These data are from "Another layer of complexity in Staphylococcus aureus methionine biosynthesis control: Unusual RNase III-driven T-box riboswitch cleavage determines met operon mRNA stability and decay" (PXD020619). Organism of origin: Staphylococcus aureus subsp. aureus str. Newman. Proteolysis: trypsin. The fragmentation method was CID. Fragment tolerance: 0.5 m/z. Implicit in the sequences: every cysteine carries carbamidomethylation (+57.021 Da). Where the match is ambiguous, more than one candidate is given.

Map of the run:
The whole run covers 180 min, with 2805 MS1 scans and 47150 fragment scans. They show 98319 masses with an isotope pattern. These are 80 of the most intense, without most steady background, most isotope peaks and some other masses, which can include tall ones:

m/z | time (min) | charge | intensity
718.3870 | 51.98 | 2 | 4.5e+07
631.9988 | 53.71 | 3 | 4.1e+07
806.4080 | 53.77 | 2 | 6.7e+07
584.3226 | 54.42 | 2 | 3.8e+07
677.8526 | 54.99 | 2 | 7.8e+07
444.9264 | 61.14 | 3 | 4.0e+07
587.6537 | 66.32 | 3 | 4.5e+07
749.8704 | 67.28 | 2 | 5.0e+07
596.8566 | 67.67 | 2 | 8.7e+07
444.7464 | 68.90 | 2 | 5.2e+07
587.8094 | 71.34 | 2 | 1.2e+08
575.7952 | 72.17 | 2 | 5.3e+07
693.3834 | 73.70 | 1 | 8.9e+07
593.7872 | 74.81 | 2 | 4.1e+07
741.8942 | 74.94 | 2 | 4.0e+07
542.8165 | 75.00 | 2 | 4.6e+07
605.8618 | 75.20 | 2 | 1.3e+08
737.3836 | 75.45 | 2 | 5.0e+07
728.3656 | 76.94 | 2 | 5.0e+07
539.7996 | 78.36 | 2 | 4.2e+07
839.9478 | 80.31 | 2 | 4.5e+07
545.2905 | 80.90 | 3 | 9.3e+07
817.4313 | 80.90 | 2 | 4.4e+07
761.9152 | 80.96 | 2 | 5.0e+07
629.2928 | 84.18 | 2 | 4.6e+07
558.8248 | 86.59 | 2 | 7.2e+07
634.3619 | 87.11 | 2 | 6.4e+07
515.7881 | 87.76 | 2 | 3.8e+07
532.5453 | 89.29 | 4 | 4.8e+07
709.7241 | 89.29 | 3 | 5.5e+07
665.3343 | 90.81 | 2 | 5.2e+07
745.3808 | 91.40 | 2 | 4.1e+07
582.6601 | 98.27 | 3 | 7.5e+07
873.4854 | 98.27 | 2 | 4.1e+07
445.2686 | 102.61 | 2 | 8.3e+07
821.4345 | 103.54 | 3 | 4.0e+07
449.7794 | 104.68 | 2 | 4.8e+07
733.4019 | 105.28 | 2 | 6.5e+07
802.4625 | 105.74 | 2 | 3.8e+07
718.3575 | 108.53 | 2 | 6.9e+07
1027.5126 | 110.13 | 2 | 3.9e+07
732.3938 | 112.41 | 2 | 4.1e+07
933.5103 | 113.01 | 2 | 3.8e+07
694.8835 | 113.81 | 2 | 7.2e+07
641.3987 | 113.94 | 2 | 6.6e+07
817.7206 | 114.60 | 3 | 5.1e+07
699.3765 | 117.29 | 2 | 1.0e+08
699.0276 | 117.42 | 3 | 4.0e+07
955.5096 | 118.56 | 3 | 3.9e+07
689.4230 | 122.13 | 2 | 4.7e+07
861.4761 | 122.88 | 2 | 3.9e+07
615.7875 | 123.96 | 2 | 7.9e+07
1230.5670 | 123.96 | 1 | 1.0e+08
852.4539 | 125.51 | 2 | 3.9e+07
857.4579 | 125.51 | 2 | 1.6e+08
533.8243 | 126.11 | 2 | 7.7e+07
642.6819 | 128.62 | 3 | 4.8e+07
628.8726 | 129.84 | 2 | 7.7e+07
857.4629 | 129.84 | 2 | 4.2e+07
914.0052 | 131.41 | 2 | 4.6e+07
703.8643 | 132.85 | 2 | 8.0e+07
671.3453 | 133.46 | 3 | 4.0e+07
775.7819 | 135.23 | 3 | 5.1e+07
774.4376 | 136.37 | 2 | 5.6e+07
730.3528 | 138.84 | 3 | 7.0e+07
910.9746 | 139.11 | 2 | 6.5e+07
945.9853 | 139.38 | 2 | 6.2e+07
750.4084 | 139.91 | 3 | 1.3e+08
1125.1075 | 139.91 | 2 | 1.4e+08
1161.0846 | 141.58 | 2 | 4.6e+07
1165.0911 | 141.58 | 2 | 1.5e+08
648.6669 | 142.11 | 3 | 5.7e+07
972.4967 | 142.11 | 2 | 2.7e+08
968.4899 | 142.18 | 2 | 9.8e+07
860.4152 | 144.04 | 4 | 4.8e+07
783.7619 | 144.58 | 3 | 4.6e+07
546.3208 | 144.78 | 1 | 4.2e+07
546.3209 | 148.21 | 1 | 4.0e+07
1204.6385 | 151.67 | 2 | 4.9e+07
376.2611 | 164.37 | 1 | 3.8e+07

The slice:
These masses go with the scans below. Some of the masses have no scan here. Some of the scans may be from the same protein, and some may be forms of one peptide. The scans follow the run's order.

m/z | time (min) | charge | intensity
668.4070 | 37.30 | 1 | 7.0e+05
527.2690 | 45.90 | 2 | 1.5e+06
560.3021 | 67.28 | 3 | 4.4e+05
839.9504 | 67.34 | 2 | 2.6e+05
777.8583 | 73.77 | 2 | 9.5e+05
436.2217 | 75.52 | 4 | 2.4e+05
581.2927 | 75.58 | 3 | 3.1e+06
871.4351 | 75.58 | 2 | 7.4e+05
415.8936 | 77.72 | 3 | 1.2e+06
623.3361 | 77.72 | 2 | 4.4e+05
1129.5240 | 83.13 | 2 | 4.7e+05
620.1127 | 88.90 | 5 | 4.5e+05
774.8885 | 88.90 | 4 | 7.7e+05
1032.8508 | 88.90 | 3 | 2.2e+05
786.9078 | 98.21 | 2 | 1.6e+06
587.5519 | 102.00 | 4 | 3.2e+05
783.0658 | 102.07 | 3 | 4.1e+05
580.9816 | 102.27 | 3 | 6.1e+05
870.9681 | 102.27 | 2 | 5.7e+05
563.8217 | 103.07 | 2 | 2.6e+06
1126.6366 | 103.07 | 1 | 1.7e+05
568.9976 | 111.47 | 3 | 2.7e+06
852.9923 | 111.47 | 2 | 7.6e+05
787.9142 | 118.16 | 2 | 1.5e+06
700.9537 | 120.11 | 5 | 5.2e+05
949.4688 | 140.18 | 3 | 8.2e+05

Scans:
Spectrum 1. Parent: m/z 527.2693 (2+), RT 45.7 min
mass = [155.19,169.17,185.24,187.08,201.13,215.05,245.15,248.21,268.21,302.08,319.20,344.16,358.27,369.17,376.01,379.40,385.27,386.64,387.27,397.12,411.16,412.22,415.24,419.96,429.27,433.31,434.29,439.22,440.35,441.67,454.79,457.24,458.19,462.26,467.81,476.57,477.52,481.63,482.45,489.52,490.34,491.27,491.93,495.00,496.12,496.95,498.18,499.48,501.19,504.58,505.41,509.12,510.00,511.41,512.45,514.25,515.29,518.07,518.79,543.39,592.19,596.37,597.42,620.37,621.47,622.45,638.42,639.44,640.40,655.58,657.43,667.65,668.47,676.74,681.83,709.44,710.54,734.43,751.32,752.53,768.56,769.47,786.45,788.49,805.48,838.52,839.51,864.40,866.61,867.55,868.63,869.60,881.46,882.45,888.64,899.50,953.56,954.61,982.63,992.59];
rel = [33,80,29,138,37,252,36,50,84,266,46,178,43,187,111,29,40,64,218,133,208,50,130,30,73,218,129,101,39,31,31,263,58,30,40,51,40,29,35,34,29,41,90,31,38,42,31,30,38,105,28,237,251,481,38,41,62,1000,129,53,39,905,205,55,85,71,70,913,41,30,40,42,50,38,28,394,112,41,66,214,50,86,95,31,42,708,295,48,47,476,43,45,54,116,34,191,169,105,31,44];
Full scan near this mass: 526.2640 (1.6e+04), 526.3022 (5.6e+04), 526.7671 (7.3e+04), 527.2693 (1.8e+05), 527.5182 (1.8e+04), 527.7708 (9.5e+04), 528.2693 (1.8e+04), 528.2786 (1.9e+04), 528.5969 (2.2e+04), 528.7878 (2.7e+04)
What it could be: {"ADDIQNEIK[+8.0142]": "99%"}
Protein: ATP-dependent Clp protease ATP-binding subunit ClpL (clpL, Q99R88)
Peak assignments:
y1	155.19
b2-H2O	169.17
b2	187.08
y2	268.21
b3	302.08
y3-H2O	379.40
a4	387.27
b4	415.24
y8^2	491.93
y4	511.41
y4+i	512.45
a5	515.29
prec-H2O^2	518.07
b5	543.39
y5-H2O	621.47
y5	639.44
b6	657.43
y6	752.53
b7-NH3	769.47
b7	786.45
y7	867.55
y7+i	868.63
b8-H2O	881.46
b8-NH3	882.45
b8	899.50
y8	982.63

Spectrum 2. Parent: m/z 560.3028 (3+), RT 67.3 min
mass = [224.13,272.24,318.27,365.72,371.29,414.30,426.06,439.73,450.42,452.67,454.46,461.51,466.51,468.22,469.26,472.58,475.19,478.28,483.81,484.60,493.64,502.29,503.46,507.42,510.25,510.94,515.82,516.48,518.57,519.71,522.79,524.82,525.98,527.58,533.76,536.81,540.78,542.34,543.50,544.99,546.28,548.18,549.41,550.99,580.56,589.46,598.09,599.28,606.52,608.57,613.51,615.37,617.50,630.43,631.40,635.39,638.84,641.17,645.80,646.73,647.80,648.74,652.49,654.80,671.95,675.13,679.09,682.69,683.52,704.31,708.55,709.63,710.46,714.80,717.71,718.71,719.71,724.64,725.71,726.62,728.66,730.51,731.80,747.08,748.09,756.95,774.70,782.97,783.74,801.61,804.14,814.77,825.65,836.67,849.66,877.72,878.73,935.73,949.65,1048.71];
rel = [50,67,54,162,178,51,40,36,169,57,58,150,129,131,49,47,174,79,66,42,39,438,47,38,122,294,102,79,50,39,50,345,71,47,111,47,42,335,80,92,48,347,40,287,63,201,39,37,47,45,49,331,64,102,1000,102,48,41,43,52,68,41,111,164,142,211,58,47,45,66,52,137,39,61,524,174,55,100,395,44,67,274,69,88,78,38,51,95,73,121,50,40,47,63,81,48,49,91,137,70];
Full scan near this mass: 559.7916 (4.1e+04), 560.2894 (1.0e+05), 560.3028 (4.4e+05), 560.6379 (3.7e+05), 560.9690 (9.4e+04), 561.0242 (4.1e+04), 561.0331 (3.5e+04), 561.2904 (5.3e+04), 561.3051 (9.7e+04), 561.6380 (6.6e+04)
What it could be: {"SK[+8.0142]IIGQDQAVEMVSR[+10.0083]": "99%"}
Protein: ATP-dependent Clp protease ATP-binding subunit ClpL (clpL, Q99R88)
Peak assignments:
b2	224.13
y2	272.24
y6^2	365.72
y3	371.29
b4	450.42
b9-H2O^2	466.51
y4	502.29
y4+i	503.46
b5	507.42
y9^2	522.79
b10^2	524.82
b11^2	589.46
y11^2	615.37
b6-H2O	617.50
y5	631.40
b6	635.39
b12^2	654.80
y12^2	671.95
y6	730.51
y7	801.61
b9	949.65
b10	1048.71

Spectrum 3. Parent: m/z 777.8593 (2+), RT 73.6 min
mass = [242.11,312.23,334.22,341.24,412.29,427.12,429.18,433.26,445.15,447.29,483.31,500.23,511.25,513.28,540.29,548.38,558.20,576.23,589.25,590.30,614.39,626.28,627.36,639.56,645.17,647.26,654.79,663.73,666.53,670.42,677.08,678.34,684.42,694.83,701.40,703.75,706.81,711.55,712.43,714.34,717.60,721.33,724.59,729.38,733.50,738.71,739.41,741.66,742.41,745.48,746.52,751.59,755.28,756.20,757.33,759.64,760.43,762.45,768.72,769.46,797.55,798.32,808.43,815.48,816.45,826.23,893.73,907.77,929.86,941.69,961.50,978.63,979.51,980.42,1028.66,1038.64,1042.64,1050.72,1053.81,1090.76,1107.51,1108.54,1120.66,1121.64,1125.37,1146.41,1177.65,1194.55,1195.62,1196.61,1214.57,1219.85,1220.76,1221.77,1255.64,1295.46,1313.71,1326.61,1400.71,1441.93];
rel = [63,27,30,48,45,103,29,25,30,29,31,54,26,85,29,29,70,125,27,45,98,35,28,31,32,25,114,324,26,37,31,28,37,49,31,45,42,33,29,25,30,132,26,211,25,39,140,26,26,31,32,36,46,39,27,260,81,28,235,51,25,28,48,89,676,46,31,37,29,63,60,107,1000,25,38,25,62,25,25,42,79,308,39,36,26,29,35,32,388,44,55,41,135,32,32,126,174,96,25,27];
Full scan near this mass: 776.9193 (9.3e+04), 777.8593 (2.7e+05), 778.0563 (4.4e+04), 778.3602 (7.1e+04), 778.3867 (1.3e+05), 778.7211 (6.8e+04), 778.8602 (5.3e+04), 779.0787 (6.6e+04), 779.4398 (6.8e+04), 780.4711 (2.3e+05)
What it could be: {"LDMSEYSDTTAVSK[+8.0142]": "99%"}
Protein: ATP-dependent Clp protease ATP-binding subunit ClpL (clpL, Q99R88)
Peak assignments:
y2	242.11
y3	341.24
y4	412.29
b4-H2O	429.18
b4	447.29
y5	513.28
b5-H2O	558.20
b5	576.23
y6	614.39
y12-H2O^2	654.79
y12^2	663.73
b6-H2O	721.33
y7	729.38
b6	739.41
prec-H2O^2	768.72
b7-H2O	808.43
y8	816.45
y9-H2O	961.50
y9	979.51
y9+i	980.42
y10	1108.54
b10-H2O	1125.37
y11-H2O	1177.65
y11	1195.62
b11	1214.57
b12-H2O	1295.46
b12	1313.71
y12	1326.61
b13	1400.71

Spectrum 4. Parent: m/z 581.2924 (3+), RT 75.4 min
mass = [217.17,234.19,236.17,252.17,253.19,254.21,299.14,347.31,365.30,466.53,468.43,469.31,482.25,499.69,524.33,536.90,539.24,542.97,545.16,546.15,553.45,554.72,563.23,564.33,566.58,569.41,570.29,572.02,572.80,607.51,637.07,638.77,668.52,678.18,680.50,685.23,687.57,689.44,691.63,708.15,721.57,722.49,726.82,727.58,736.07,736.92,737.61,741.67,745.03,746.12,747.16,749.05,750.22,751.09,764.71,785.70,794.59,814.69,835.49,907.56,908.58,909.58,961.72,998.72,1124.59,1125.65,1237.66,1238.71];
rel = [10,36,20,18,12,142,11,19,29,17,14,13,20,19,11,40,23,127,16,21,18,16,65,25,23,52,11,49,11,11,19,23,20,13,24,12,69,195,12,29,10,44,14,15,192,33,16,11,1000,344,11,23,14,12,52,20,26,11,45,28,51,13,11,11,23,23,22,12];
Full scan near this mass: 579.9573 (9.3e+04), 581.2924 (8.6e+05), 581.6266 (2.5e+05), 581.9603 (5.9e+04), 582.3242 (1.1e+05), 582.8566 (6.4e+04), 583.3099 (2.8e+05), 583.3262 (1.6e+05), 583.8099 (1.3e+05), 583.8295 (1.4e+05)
What it could be: {"DK[+8.0142]ITDYYLDHTDVK[+8.0142]": "99%"}
Protein: ATP-dependent Clp protease ATP-binding subunit ClpL (clpL, Q99R88)
Peak assignments:
y2	254.21
b3	365.30
y13^3	542.97
y10^2	638.77
y11-H2O^2	680.50
b11^2	687.57
y11^2	689.44
y6	722.49
b12-H2O^2	736.07
b12^2	745.03
b13^2	794.59
y7	835.49
b7	907.56

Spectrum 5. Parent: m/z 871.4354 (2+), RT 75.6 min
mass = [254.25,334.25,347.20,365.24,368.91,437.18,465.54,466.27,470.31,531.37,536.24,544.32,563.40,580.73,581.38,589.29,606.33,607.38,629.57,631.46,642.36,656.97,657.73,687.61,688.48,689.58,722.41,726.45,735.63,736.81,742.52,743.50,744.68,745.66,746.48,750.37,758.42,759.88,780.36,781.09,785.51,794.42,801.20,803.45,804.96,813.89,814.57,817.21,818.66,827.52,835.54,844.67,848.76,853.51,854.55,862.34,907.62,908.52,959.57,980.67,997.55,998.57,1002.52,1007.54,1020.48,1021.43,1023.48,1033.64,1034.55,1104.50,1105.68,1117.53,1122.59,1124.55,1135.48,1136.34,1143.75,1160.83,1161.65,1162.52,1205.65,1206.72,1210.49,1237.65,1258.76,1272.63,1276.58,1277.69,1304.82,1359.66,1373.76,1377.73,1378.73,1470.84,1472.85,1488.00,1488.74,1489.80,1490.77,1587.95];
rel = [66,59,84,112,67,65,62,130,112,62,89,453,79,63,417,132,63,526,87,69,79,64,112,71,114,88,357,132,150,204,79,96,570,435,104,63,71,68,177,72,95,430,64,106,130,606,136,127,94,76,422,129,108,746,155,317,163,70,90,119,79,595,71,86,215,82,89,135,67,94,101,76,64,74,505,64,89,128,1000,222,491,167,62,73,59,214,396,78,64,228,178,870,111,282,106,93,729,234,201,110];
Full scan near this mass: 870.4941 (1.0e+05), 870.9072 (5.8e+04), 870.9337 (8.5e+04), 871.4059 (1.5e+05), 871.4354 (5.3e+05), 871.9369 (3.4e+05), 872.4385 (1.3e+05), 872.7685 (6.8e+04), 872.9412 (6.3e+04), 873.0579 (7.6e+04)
Same neutral mass as scan 4, at another charge and at about the same time. The peaks in common include that scan's b3, b7, b13^2, y2, y6 and y7.
What it could be: {"DK[+8.0142]ITDYYLDHTDVK[+8.0142]": "99%"}
Protein: ATP-dependent Clp protease ATP-binding subunit ClpL (clpL, Q99R88)
Peak assignments:
y2	254.25
b3-H2O	347.20
b3	365.24
b4	466.27
y4	470.31
b5-H2O	563.40
b5	581.38
y5-H2O	589.29
y5	607.38
y6	722.41
b6-H2O	726.45
b13^2	794.42
y13^2	813.89
y7	835.54
prec-H2O^2	862.34
b7	907.62
b7+i	908.52
y8	998.57
b8-H2O	1002.52
b8	1020.48
b8+i	1021.43
b9-H2O	1117.53
b9	1135.48
b9+i	1136.34
y9	1161.65
y9+i	1162.52
y10-H2O	1258.76
b10	1272.63
y10	1276.58
y10+i	1277.69
y11-H2O	1359.66
b11	1373.76
y11	1377.73
y11+i	1378.73
b12	1488.74
b12+i	1489.80
y12	1490.77
b13	1587.95

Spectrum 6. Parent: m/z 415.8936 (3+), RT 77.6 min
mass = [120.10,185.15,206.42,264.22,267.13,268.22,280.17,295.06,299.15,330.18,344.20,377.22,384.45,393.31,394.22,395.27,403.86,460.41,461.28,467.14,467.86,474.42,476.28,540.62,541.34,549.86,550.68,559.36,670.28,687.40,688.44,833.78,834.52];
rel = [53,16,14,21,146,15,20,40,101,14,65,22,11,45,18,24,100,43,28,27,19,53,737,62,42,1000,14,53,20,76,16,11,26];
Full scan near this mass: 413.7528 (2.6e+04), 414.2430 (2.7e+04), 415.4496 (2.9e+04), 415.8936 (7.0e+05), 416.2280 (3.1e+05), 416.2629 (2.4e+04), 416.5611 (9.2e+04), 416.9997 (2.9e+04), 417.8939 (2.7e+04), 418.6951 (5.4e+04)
What it could be: {"FFR[+10.0083]PEFLNR[+10.0083]": "99%"}
Protein: ATP-dependent Clp protease ATP-binding subunit ClpL (clpL, Q99R88)
Peak assignments:
y1	185.15
a2	267.13
b2	295.06
y2	299.15
b5^2	344.20
y6^2	393.31
y3-NH3	395.27
b7^2	474.42
y7^2	476.28
y8^2	549.86
y4	559.36
b5	687.40
y5	688.44
b6	834.52

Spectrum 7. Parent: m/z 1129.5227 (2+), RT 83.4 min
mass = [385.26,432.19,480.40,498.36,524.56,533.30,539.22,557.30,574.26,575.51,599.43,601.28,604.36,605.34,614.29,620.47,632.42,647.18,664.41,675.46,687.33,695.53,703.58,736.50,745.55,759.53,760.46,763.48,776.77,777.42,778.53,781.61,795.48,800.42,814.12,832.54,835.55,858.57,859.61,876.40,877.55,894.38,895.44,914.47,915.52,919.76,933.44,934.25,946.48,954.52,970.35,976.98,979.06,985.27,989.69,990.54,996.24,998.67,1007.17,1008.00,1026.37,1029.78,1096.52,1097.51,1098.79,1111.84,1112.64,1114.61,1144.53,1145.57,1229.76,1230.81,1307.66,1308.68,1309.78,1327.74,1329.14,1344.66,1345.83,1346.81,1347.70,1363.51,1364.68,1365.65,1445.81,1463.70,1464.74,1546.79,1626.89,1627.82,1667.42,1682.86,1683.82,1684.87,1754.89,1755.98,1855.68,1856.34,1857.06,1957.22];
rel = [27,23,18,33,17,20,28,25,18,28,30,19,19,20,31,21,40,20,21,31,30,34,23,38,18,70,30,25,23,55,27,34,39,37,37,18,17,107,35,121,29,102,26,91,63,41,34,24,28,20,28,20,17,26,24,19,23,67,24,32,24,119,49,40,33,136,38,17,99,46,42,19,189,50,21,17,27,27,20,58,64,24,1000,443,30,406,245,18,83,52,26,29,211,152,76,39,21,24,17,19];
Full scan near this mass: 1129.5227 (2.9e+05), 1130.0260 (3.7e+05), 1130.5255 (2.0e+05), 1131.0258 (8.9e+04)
What it could be: {"MIGTTAGYVGYDDNSNTLTEK[+8.0142]": "99%"}
Protein: ATP-dependent Clp protease ATP-binding subunit ClpL (clpL, Q99R88)
Peak assignments:
y4-H2O	480.40
y4	498.36
b6-H2O	557.30
y5	599.43
b7-H2O	614.29
b7	632.42
y6-H2O	695.53
b8-H2O	777.42
b8-H2O+i	778.53
b8	795.48
y7	800.42
y14^2	814.12
b9-H2O	876.40
b9-H2O+i	877.55
b9	894.38
b9+i	895.44
y8	914.47
y8+i	915.52
b10-H2O	933.44
b10-H2O+i	934.25
b11-H2O	1096.52
b11-H2O+i	1097.51
b11	1114.61
y10	1144.53
y10+i	1145.57
y11	1307.66
y11+i	1308.68
b13	1344.66
b13+i	1345.83
y12-NH3	1347.70
y12	1364.68
y12+i	1365.65
y13-H2O	1445.81
y13	1463.70
y13+i	1464.74
y14	1626.89
y14+i	1627.82
y15	1683.82
y15+i	1684.87
y16	1754.89
y16+i	1755.98

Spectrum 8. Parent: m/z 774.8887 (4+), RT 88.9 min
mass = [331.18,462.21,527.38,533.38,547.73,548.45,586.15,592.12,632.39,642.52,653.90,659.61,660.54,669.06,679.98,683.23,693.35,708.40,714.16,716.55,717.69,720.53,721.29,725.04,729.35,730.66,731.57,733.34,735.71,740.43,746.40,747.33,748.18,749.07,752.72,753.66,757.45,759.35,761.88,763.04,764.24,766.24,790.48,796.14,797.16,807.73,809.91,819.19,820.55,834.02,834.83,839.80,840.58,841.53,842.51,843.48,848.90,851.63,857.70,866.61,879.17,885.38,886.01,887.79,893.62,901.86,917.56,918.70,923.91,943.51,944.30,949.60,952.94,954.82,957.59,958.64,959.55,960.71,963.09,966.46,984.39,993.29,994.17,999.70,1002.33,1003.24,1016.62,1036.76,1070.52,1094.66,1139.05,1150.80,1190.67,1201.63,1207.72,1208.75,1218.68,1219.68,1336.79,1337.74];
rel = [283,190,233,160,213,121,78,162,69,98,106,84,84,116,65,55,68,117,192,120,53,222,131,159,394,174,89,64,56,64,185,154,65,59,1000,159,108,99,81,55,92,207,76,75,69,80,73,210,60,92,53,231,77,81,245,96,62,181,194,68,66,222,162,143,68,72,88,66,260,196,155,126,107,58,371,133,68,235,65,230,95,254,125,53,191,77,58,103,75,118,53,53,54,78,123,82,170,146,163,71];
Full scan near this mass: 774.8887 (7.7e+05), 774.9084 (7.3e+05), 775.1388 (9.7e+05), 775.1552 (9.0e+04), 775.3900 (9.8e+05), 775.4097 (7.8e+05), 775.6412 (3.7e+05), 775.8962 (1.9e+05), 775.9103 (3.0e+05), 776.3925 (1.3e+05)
What it could be: {"SLQDK[+8.0142]LENSNGEHTAVATVHDISDTIQR[+10.0083]": "99%"}
Protein: ATP-dependent Clp protease ATP-binding subunit ClpL (clpL, Q99R88)
Peak assignments:
y4	527.38
y5	642.52
b6	693.35
y6	729.35
b21^3	752.72
y21^3 or y14-H2O^2	759.35
y7	842.51
y7+i	843.48
b16-H2O^2 or b24^3	857.70
b16^2	866.61
y16^2	887.79
y8	957.59
y8+i	958.64
y26^3	966.46
b19^2	1002.33
b20^2	1070.52
y9	1094.66

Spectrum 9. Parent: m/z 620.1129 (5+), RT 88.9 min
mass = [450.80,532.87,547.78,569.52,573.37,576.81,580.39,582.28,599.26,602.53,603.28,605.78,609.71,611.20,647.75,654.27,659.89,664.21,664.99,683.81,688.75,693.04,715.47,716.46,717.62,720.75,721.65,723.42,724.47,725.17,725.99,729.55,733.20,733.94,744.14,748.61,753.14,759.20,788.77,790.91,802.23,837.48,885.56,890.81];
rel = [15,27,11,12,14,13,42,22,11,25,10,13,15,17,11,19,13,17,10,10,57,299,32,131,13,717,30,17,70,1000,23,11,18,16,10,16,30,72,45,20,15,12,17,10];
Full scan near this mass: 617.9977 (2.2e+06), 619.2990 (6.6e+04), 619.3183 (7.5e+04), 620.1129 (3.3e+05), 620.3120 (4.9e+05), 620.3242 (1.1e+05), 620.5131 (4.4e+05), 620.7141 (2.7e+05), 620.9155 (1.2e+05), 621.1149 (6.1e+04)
What it could be: {"SLQDK[+8.0142]LENSNGEHTAVATVHDISDTIQR[+10.0083]": "65%"}
Protein: ATP-dependent Clp protease ATP-binding subunit ClpL (clpL, Q99R88), if the peptide is right
Peak assignments:
b5	580.39

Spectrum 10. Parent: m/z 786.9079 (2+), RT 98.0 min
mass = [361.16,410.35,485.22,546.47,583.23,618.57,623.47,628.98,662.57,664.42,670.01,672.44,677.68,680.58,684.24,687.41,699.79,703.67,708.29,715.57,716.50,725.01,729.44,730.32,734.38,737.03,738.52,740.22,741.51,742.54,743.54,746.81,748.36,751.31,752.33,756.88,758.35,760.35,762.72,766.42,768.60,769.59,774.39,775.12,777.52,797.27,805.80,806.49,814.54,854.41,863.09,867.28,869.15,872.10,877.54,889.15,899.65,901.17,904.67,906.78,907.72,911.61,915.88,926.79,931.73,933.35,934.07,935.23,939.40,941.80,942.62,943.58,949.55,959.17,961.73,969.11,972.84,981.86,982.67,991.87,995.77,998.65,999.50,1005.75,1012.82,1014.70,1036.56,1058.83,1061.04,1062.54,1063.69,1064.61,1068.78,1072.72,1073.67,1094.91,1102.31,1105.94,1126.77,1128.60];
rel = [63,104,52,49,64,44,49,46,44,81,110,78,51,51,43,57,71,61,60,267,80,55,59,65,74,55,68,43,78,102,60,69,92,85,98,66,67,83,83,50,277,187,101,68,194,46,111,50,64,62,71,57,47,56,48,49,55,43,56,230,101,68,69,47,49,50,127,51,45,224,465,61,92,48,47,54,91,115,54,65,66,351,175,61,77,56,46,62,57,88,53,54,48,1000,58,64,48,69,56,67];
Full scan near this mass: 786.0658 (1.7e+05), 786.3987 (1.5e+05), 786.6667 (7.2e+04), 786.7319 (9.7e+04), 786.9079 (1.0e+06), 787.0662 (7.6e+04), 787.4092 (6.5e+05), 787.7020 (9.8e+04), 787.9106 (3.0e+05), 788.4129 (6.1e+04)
What it could be: unknown

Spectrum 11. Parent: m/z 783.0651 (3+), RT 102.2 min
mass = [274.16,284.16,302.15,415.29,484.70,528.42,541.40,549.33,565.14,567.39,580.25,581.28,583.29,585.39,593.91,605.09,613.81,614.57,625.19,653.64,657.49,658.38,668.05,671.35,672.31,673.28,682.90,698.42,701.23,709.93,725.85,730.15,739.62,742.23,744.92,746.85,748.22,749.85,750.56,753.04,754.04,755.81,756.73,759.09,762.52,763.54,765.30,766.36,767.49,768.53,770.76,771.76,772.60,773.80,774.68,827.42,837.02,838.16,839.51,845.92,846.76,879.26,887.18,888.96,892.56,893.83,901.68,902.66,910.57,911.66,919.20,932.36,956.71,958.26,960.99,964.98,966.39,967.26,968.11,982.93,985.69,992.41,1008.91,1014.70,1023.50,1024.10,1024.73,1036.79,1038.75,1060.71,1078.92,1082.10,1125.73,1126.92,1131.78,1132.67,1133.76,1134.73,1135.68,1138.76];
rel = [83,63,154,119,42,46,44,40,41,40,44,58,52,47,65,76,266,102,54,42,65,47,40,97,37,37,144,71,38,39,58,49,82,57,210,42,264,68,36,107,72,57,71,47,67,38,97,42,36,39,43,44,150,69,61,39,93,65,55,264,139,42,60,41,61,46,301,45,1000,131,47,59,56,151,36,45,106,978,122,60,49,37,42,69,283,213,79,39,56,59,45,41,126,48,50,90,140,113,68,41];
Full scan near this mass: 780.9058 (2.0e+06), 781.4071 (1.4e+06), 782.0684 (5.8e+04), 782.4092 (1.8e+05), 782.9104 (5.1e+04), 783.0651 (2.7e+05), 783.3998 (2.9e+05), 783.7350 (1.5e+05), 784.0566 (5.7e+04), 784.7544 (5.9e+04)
What it could be: {"DWLIEEGYDEELGAR[+10.0083]PLR[+10.0083]R[+10.0083]": "99%"}
Protein: ATP-dependent Clp protease ATP-binding subunit ClpL (clpL, Q99R88)
Peak assignments:
a2	274.16
b2	302.15
b3	415.29
b4	528.42
y10^2	613.81
y11^2	671.35
y17^3	682.90
y18^3	744.92
y12^2	753.04
y13-H2O^2	772.60
y14-H2O^2	837.02
y14^2	845.92
y15-H2O^2	901.68
y15^2	910.57
y16^2	967.26
y17^2	1023.50

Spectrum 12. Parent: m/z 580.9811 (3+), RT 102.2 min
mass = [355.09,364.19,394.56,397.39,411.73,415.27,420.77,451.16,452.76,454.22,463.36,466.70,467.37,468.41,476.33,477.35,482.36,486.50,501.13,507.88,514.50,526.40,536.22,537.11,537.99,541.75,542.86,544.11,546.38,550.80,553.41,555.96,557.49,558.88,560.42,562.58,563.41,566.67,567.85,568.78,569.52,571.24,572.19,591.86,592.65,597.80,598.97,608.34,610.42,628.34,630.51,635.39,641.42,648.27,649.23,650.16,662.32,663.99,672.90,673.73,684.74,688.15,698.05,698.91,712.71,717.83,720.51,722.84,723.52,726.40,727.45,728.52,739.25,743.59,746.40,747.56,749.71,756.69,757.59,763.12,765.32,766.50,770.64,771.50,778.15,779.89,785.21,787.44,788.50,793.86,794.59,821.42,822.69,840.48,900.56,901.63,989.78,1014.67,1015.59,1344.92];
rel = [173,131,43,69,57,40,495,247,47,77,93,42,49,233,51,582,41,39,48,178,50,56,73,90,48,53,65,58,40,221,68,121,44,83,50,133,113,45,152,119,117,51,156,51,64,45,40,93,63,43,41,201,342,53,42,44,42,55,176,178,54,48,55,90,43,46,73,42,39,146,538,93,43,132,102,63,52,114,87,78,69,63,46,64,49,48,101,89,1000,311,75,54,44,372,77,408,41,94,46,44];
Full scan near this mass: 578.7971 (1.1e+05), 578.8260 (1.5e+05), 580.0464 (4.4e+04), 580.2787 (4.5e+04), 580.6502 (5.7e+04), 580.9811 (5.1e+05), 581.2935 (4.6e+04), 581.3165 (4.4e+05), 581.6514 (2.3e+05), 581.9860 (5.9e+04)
What it could be: {"R[+10.0083]NPYSVILFDEIEK[+8.0142]": "99%"}
Protein: ATP-dependent Clp protease ATP-binding subunit ClpL (clpL, Q99R88)
Peak assignments:
b6^2	364.19
y3	397.39
b7^2	420.77
y7^2	451.16
b8-H2O^2	468.41
b8^2	477.35
y8^2	507.88
y4	526.40
b9^2	550.80
y9^2	557.49
b10^2	608.34
b5-H2O	610.42
b5	628.34
y5	641.42
b11^2	672.90
b6	727.45
b6+i	728.52
b13-H2O^2	785.21
y6	788.50
b13^2	793.86
b7	840.48
y7	901.63
y8	1014.67
y8+i	1015.59

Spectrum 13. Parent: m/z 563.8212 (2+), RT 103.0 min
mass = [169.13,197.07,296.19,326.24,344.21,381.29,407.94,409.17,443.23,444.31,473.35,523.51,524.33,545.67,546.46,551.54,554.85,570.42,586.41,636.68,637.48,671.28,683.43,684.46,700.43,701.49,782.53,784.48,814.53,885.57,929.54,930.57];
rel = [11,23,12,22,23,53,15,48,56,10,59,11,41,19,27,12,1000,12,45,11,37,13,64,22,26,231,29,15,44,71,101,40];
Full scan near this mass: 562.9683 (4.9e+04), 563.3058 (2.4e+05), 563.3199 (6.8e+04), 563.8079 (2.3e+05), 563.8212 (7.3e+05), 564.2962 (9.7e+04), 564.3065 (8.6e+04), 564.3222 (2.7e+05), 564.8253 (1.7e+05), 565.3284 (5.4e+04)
What it could be: {"QLAIDLFGNK[+8.0142]": "99%"}
Protein: ATP-dependent Clp protease ATP-binding subunit ClpL (clpL, Q99R88)
Peak assignments:
b3-NH3	296.19
y3	326.24
b4-NH3	409.17
y8^2	443.23
y4	473.35
b5-NH3	524.33
prec-H2O^2	554.85
y5	586.41
b6-NH3	637.48
y6-H2O	683.43
y6	701.49
b7-NH3	784.48
y7	814.53
y8	885.57

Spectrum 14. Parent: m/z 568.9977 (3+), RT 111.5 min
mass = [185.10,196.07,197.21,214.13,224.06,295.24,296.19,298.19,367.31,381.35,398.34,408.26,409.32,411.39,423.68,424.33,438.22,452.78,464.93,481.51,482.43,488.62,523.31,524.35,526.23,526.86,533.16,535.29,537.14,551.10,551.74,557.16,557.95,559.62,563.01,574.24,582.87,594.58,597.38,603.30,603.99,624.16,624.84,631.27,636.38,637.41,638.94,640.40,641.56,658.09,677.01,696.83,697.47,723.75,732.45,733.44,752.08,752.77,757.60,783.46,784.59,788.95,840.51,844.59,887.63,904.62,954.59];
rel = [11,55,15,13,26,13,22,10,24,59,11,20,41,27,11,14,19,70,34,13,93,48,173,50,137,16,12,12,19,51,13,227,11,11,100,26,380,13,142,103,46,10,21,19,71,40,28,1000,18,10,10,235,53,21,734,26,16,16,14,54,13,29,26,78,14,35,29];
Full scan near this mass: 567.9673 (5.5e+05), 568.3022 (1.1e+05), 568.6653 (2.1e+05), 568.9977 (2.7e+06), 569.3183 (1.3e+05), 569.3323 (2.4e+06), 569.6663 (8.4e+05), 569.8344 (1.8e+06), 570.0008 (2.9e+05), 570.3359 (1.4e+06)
What it could be: {"QLAIDLFGNK[+8.0142]DALIR[+10.0083]": "99%"}
Protein: ATP-dependent Clp protease ATP-binding subunit ClpL (clpL, Q99R88)
Peak assignments:
b3-NH3	296.19
y6^2	367.31
b4-H2O	408.26
b4-NH3	409.32
y3	411.39
y8^2	452.78
y4	482.43
b5-H2O	523.31
y9^2	526.23
prec-H2O^3	563.01
y10^2	582.87
y5	597.38
b11-H2O^2	603.30
b6-H2O	636.38
y11^2	640.40
y12^2	696.83
y13^2	732.45
b7-H2O	783.46
b7-H2O+i	784.59
y14^2	788.95
b8-H2O	840.51
y8	904.62
b9-H2O	954.59

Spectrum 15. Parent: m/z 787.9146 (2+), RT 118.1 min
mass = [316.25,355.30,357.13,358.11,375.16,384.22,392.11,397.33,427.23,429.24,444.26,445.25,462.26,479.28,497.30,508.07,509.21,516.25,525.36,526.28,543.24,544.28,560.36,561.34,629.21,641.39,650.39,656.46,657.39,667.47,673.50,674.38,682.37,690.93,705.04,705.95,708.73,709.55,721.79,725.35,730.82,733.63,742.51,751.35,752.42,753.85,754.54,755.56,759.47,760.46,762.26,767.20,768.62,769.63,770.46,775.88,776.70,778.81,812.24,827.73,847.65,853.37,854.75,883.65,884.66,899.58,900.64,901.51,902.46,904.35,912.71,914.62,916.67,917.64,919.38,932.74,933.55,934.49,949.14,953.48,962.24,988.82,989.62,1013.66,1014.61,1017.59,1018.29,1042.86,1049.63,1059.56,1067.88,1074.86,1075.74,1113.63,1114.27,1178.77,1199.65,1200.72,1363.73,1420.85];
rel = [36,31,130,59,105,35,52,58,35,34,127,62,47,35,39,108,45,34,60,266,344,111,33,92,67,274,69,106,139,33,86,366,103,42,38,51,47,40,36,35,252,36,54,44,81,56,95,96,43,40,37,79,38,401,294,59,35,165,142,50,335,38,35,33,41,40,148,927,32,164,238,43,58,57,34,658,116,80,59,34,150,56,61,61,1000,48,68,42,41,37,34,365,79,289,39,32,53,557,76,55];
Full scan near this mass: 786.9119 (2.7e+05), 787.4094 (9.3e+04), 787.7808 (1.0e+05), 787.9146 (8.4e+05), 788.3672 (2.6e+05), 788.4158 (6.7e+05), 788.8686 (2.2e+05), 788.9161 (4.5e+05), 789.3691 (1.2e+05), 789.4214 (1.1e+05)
Relative to scan 12, this peptide measures about 166.11 Da lighter. The peaks in common include scan 12's y3, y4, y5, y7, y8 and y8^2. Shifted by that mass: that scan's b5 to 462.26 (b4 here), b6 to 561.34 (b5 here), b7 to 674.38 (b6 here).
What it could be: {"NPYSVILFDEIEK[+8.0142]": "99%"}
Protein: ATP-dependent Clp protease ATP-binding subunit ClpL (clpL, Q99R88)
Peak assignments:
b3-H2O	357.13
b3	375.16
y3	397.33
b4-H2O	444.26
b4	462.26
y8^2	508.07
y4	526.28
b5-H2O	543.24
b5	561.34
y5	641.39
b6-H2O	656.46
b6-NH3	657.39
y11-H2O^2	673.50
b6	674.38
y11^2	682.37
y12^2	730.82
a7	759.47
prec-H2O^2	778.81
y7	901.51
y7+i	902.46
y8	1014.61
b9	1049.63
y9	1113.63
y10	1200.72
y11	1363.73
b12	1420.85

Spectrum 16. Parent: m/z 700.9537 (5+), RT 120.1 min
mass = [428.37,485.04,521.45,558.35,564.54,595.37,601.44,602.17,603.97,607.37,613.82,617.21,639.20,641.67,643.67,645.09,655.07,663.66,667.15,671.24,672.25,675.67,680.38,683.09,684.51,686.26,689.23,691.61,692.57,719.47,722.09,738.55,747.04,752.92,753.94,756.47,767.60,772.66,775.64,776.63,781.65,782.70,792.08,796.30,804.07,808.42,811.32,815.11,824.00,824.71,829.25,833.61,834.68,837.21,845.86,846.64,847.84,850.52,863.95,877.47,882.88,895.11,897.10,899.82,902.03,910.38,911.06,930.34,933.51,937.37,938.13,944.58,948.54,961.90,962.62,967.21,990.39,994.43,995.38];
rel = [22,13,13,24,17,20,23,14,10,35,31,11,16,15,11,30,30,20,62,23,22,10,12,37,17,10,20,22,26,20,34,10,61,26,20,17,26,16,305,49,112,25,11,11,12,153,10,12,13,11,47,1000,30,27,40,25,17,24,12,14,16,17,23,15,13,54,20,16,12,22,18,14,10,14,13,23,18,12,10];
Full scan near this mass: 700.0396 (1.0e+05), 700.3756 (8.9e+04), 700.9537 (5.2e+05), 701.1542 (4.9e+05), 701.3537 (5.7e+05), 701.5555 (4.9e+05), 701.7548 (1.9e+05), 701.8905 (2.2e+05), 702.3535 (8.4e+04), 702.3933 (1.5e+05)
What it could be: {"GITMDVSQDAK[+8.0142]DWLIEEGYDEELGAR[+10.0083]PLR[+10.0083]R[+10.0083]": "90%"}
Protein: ATP-dependent Clp protease ATP-binding subunit ClpL (clpL, Q99R88)
Peak assignments:
y13^2	781.65
y16^2	967.21

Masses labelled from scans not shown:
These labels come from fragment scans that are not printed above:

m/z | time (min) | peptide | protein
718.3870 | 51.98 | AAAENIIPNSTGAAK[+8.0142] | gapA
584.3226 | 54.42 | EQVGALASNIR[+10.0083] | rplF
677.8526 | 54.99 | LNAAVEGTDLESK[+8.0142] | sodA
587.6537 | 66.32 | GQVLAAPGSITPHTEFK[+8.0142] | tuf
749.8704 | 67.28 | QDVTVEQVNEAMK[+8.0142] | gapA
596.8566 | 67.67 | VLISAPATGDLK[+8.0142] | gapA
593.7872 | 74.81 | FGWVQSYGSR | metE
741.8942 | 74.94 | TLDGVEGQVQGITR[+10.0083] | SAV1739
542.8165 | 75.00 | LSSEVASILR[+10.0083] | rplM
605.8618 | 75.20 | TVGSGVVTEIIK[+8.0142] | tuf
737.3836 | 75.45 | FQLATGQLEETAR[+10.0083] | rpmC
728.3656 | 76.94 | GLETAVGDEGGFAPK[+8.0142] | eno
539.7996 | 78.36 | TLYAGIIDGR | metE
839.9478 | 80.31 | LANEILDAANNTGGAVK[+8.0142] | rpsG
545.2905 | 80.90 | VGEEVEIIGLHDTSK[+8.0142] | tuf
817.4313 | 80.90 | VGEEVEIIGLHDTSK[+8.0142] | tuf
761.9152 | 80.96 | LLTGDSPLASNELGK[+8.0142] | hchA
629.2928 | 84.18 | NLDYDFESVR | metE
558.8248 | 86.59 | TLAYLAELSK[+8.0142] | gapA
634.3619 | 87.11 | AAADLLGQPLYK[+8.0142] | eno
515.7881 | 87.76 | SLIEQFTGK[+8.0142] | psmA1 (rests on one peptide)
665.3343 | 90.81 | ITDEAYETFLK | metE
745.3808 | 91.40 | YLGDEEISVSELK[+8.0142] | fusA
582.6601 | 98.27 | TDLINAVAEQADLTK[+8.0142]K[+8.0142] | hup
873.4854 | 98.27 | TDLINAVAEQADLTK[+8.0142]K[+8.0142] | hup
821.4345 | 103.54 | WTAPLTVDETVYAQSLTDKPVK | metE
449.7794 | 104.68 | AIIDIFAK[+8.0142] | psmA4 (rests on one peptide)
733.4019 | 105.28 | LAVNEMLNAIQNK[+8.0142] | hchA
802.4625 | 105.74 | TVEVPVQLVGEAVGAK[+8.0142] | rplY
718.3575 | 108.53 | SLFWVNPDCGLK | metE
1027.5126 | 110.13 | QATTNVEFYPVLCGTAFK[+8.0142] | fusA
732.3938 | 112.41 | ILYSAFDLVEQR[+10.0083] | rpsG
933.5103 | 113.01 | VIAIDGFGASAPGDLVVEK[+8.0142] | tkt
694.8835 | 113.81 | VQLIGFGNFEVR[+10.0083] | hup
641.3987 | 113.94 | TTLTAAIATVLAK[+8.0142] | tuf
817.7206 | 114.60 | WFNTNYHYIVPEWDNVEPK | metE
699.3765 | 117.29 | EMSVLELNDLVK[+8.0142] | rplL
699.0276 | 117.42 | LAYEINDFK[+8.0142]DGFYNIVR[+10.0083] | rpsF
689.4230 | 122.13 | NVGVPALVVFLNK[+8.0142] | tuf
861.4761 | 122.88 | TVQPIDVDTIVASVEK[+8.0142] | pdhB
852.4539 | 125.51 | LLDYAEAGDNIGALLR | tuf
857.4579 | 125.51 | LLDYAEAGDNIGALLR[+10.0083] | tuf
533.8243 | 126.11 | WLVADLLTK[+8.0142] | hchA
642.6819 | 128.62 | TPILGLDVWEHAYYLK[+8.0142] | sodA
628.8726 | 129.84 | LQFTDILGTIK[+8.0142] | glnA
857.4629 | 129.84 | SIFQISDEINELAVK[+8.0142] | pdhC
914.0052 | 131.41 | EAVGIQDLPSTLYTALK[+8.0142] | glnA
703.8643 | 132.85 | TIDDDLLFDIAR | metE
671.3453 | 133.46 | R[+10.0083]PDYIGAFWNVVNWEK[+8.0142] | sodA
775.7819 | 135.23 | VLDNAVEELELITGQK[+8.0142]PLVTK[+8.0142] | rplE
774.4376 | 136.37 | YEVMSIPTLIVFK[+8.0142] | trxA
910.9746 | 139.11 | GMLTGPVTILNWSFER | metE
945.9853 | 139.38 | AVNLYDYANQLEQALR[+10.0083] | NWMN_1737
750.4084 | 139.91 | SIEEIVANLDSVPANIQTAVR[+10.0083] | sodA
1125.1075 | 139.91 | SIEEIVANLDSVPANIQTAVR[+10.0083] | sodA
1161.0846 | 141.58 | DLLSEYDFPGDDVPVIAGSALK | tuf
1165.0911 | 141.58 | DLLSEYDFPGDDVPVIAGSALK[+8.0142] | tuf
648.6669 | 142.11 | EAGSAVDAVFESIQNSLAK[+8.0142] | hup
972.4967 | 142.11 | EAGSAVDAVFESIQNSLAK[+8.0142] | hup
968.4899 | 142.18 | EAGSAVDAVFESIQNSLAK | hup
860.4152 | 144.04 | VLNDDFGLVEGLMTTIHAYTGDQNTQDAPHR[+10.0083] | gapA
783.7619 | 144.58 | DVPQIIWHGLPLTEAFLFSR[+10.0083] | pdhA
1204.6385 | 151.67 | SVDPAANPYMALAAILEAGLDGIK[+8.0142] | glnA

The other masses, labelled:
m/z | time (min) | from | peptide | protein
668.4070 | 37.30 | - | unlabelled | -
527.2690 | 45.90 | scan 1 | ADDIQNEIK[+8.0142] | clpL
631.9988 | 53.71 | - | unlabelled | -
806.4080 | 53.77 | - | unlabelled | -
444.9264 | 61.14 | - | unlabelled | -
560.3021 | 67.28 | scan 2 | SK[+8.0142]IIGQDQAVEMVSR[+10.0083] | clpL
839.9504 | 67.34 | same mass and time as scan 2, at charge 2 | SK[+8.0142]IIGQDQAVEMVSR[+10.0083] | clpL
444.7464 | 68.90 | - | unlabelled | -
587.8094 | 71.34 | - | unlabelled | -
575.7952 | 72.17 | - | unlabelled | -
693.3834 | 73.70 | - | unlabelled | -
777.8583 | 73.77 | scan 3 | LDMSEYSDTTAVSK[+8.0142] | clpL
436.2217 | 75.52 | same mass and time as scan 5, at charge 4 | DK[+8.0142]ITDYYLDHTDVK[+8.0142] | clpL
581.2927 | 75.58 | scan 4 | DK[+8.0142]ITDYYLDHTDVK[+8.0142] | clpL
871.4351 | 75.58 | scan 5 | DK[+8.0142]ITDYYLDHTDVK[+8.0142] | clpL
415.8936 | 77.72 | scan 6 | FFR[+10.0083]PEFLNR[+10.0083] | clpL
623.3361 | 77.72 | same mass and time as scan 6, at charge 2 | FFR[+10.0083]PEFLNR[+10.0083] | clpL
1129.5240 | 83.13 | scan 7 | MIGTTAGYVGYDDNSNTLTEK[+8.0142] | clpL
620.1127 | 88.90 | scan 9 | SLQDK[+8.0142]LENSNGEHTAVATVHDISDTIQR[+10.0083] (uncertain) | clpL, if the peptide is right
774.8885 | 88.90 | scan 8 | SLQDK[+8.0142]LENSNGEHTAVATVHDISDTIQR[+10.0083] | clpL
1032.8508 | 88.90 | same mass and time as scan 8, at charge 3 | SLQDK[+8.0142]LENSNGEHTAVATVHDISDTIQR[+10.0083] | clpL
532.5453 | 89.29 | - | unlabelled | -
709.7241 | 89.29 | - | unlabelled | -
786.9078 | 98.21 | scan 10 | unlabelled | -
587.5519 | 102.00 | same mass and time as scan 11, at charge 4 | DWLIEEGYDEELGAR[+10.0083]PLR[+10.0083]R[+10.0083] | clpL
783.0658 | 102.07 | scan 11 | DWLIEEGYDEELGAR[+10.0083]PLR[+10.0083]R[+10.0083] | clpL
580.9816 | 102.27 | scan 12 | R[+10.0083]NPYSVILFDEIEK[+8.0142] | clpL
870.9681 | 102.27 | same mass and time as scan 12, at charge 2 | R[+10.0083]NPYSVILFDEIEK[+8.0142] | clpL
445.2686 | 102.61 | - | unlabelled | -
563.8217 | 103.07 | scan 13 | QLAIDLFGNK[+8.0142] | clpL
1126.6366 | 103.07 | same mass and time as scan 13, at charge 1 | QLAIDLFGNK[+8.0142] | clpL
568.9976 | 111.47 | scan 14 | QLAIDLFGNK[+8.0142]DALIR[+10.0083] | clpL
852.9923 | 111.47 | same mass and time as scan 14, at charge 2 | QLAIDLFGNK[+8.0142]DALIR[+10.0083] | clpL
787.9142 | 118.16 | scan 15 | NPYSVILFDEIEK[+8.0142] | clpL
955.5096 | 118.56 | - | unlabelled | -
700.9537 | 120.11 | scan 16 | GITMDVSQDAK[+8.0142]DWLIEEGYDEELGAR[+10.0083]PLR[+10.0083]R[+10.0083] | clpL
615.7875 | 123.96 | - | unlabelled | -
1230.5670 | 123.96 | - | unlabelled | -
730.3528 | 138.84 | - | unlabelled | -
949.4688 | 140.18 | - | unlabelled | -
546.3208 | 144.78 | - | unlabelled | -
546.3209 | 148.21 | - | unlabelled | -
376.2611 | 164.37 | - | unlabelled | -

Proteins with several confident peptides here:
- Scans 1, 2, 3, 4, 5, 6, 7, 8, 11, 12, 13, 14, 15 and 16: 13 peptides of ATP-dependent Clp protease ATP-binding subunit ClpL (clpL, Q99R88). These scans cover residues 358-394, 420-434, 469-518, 521-534, 593-601, 635-664 and 672-685 of its 701 residues. Scan 9 may belong here too.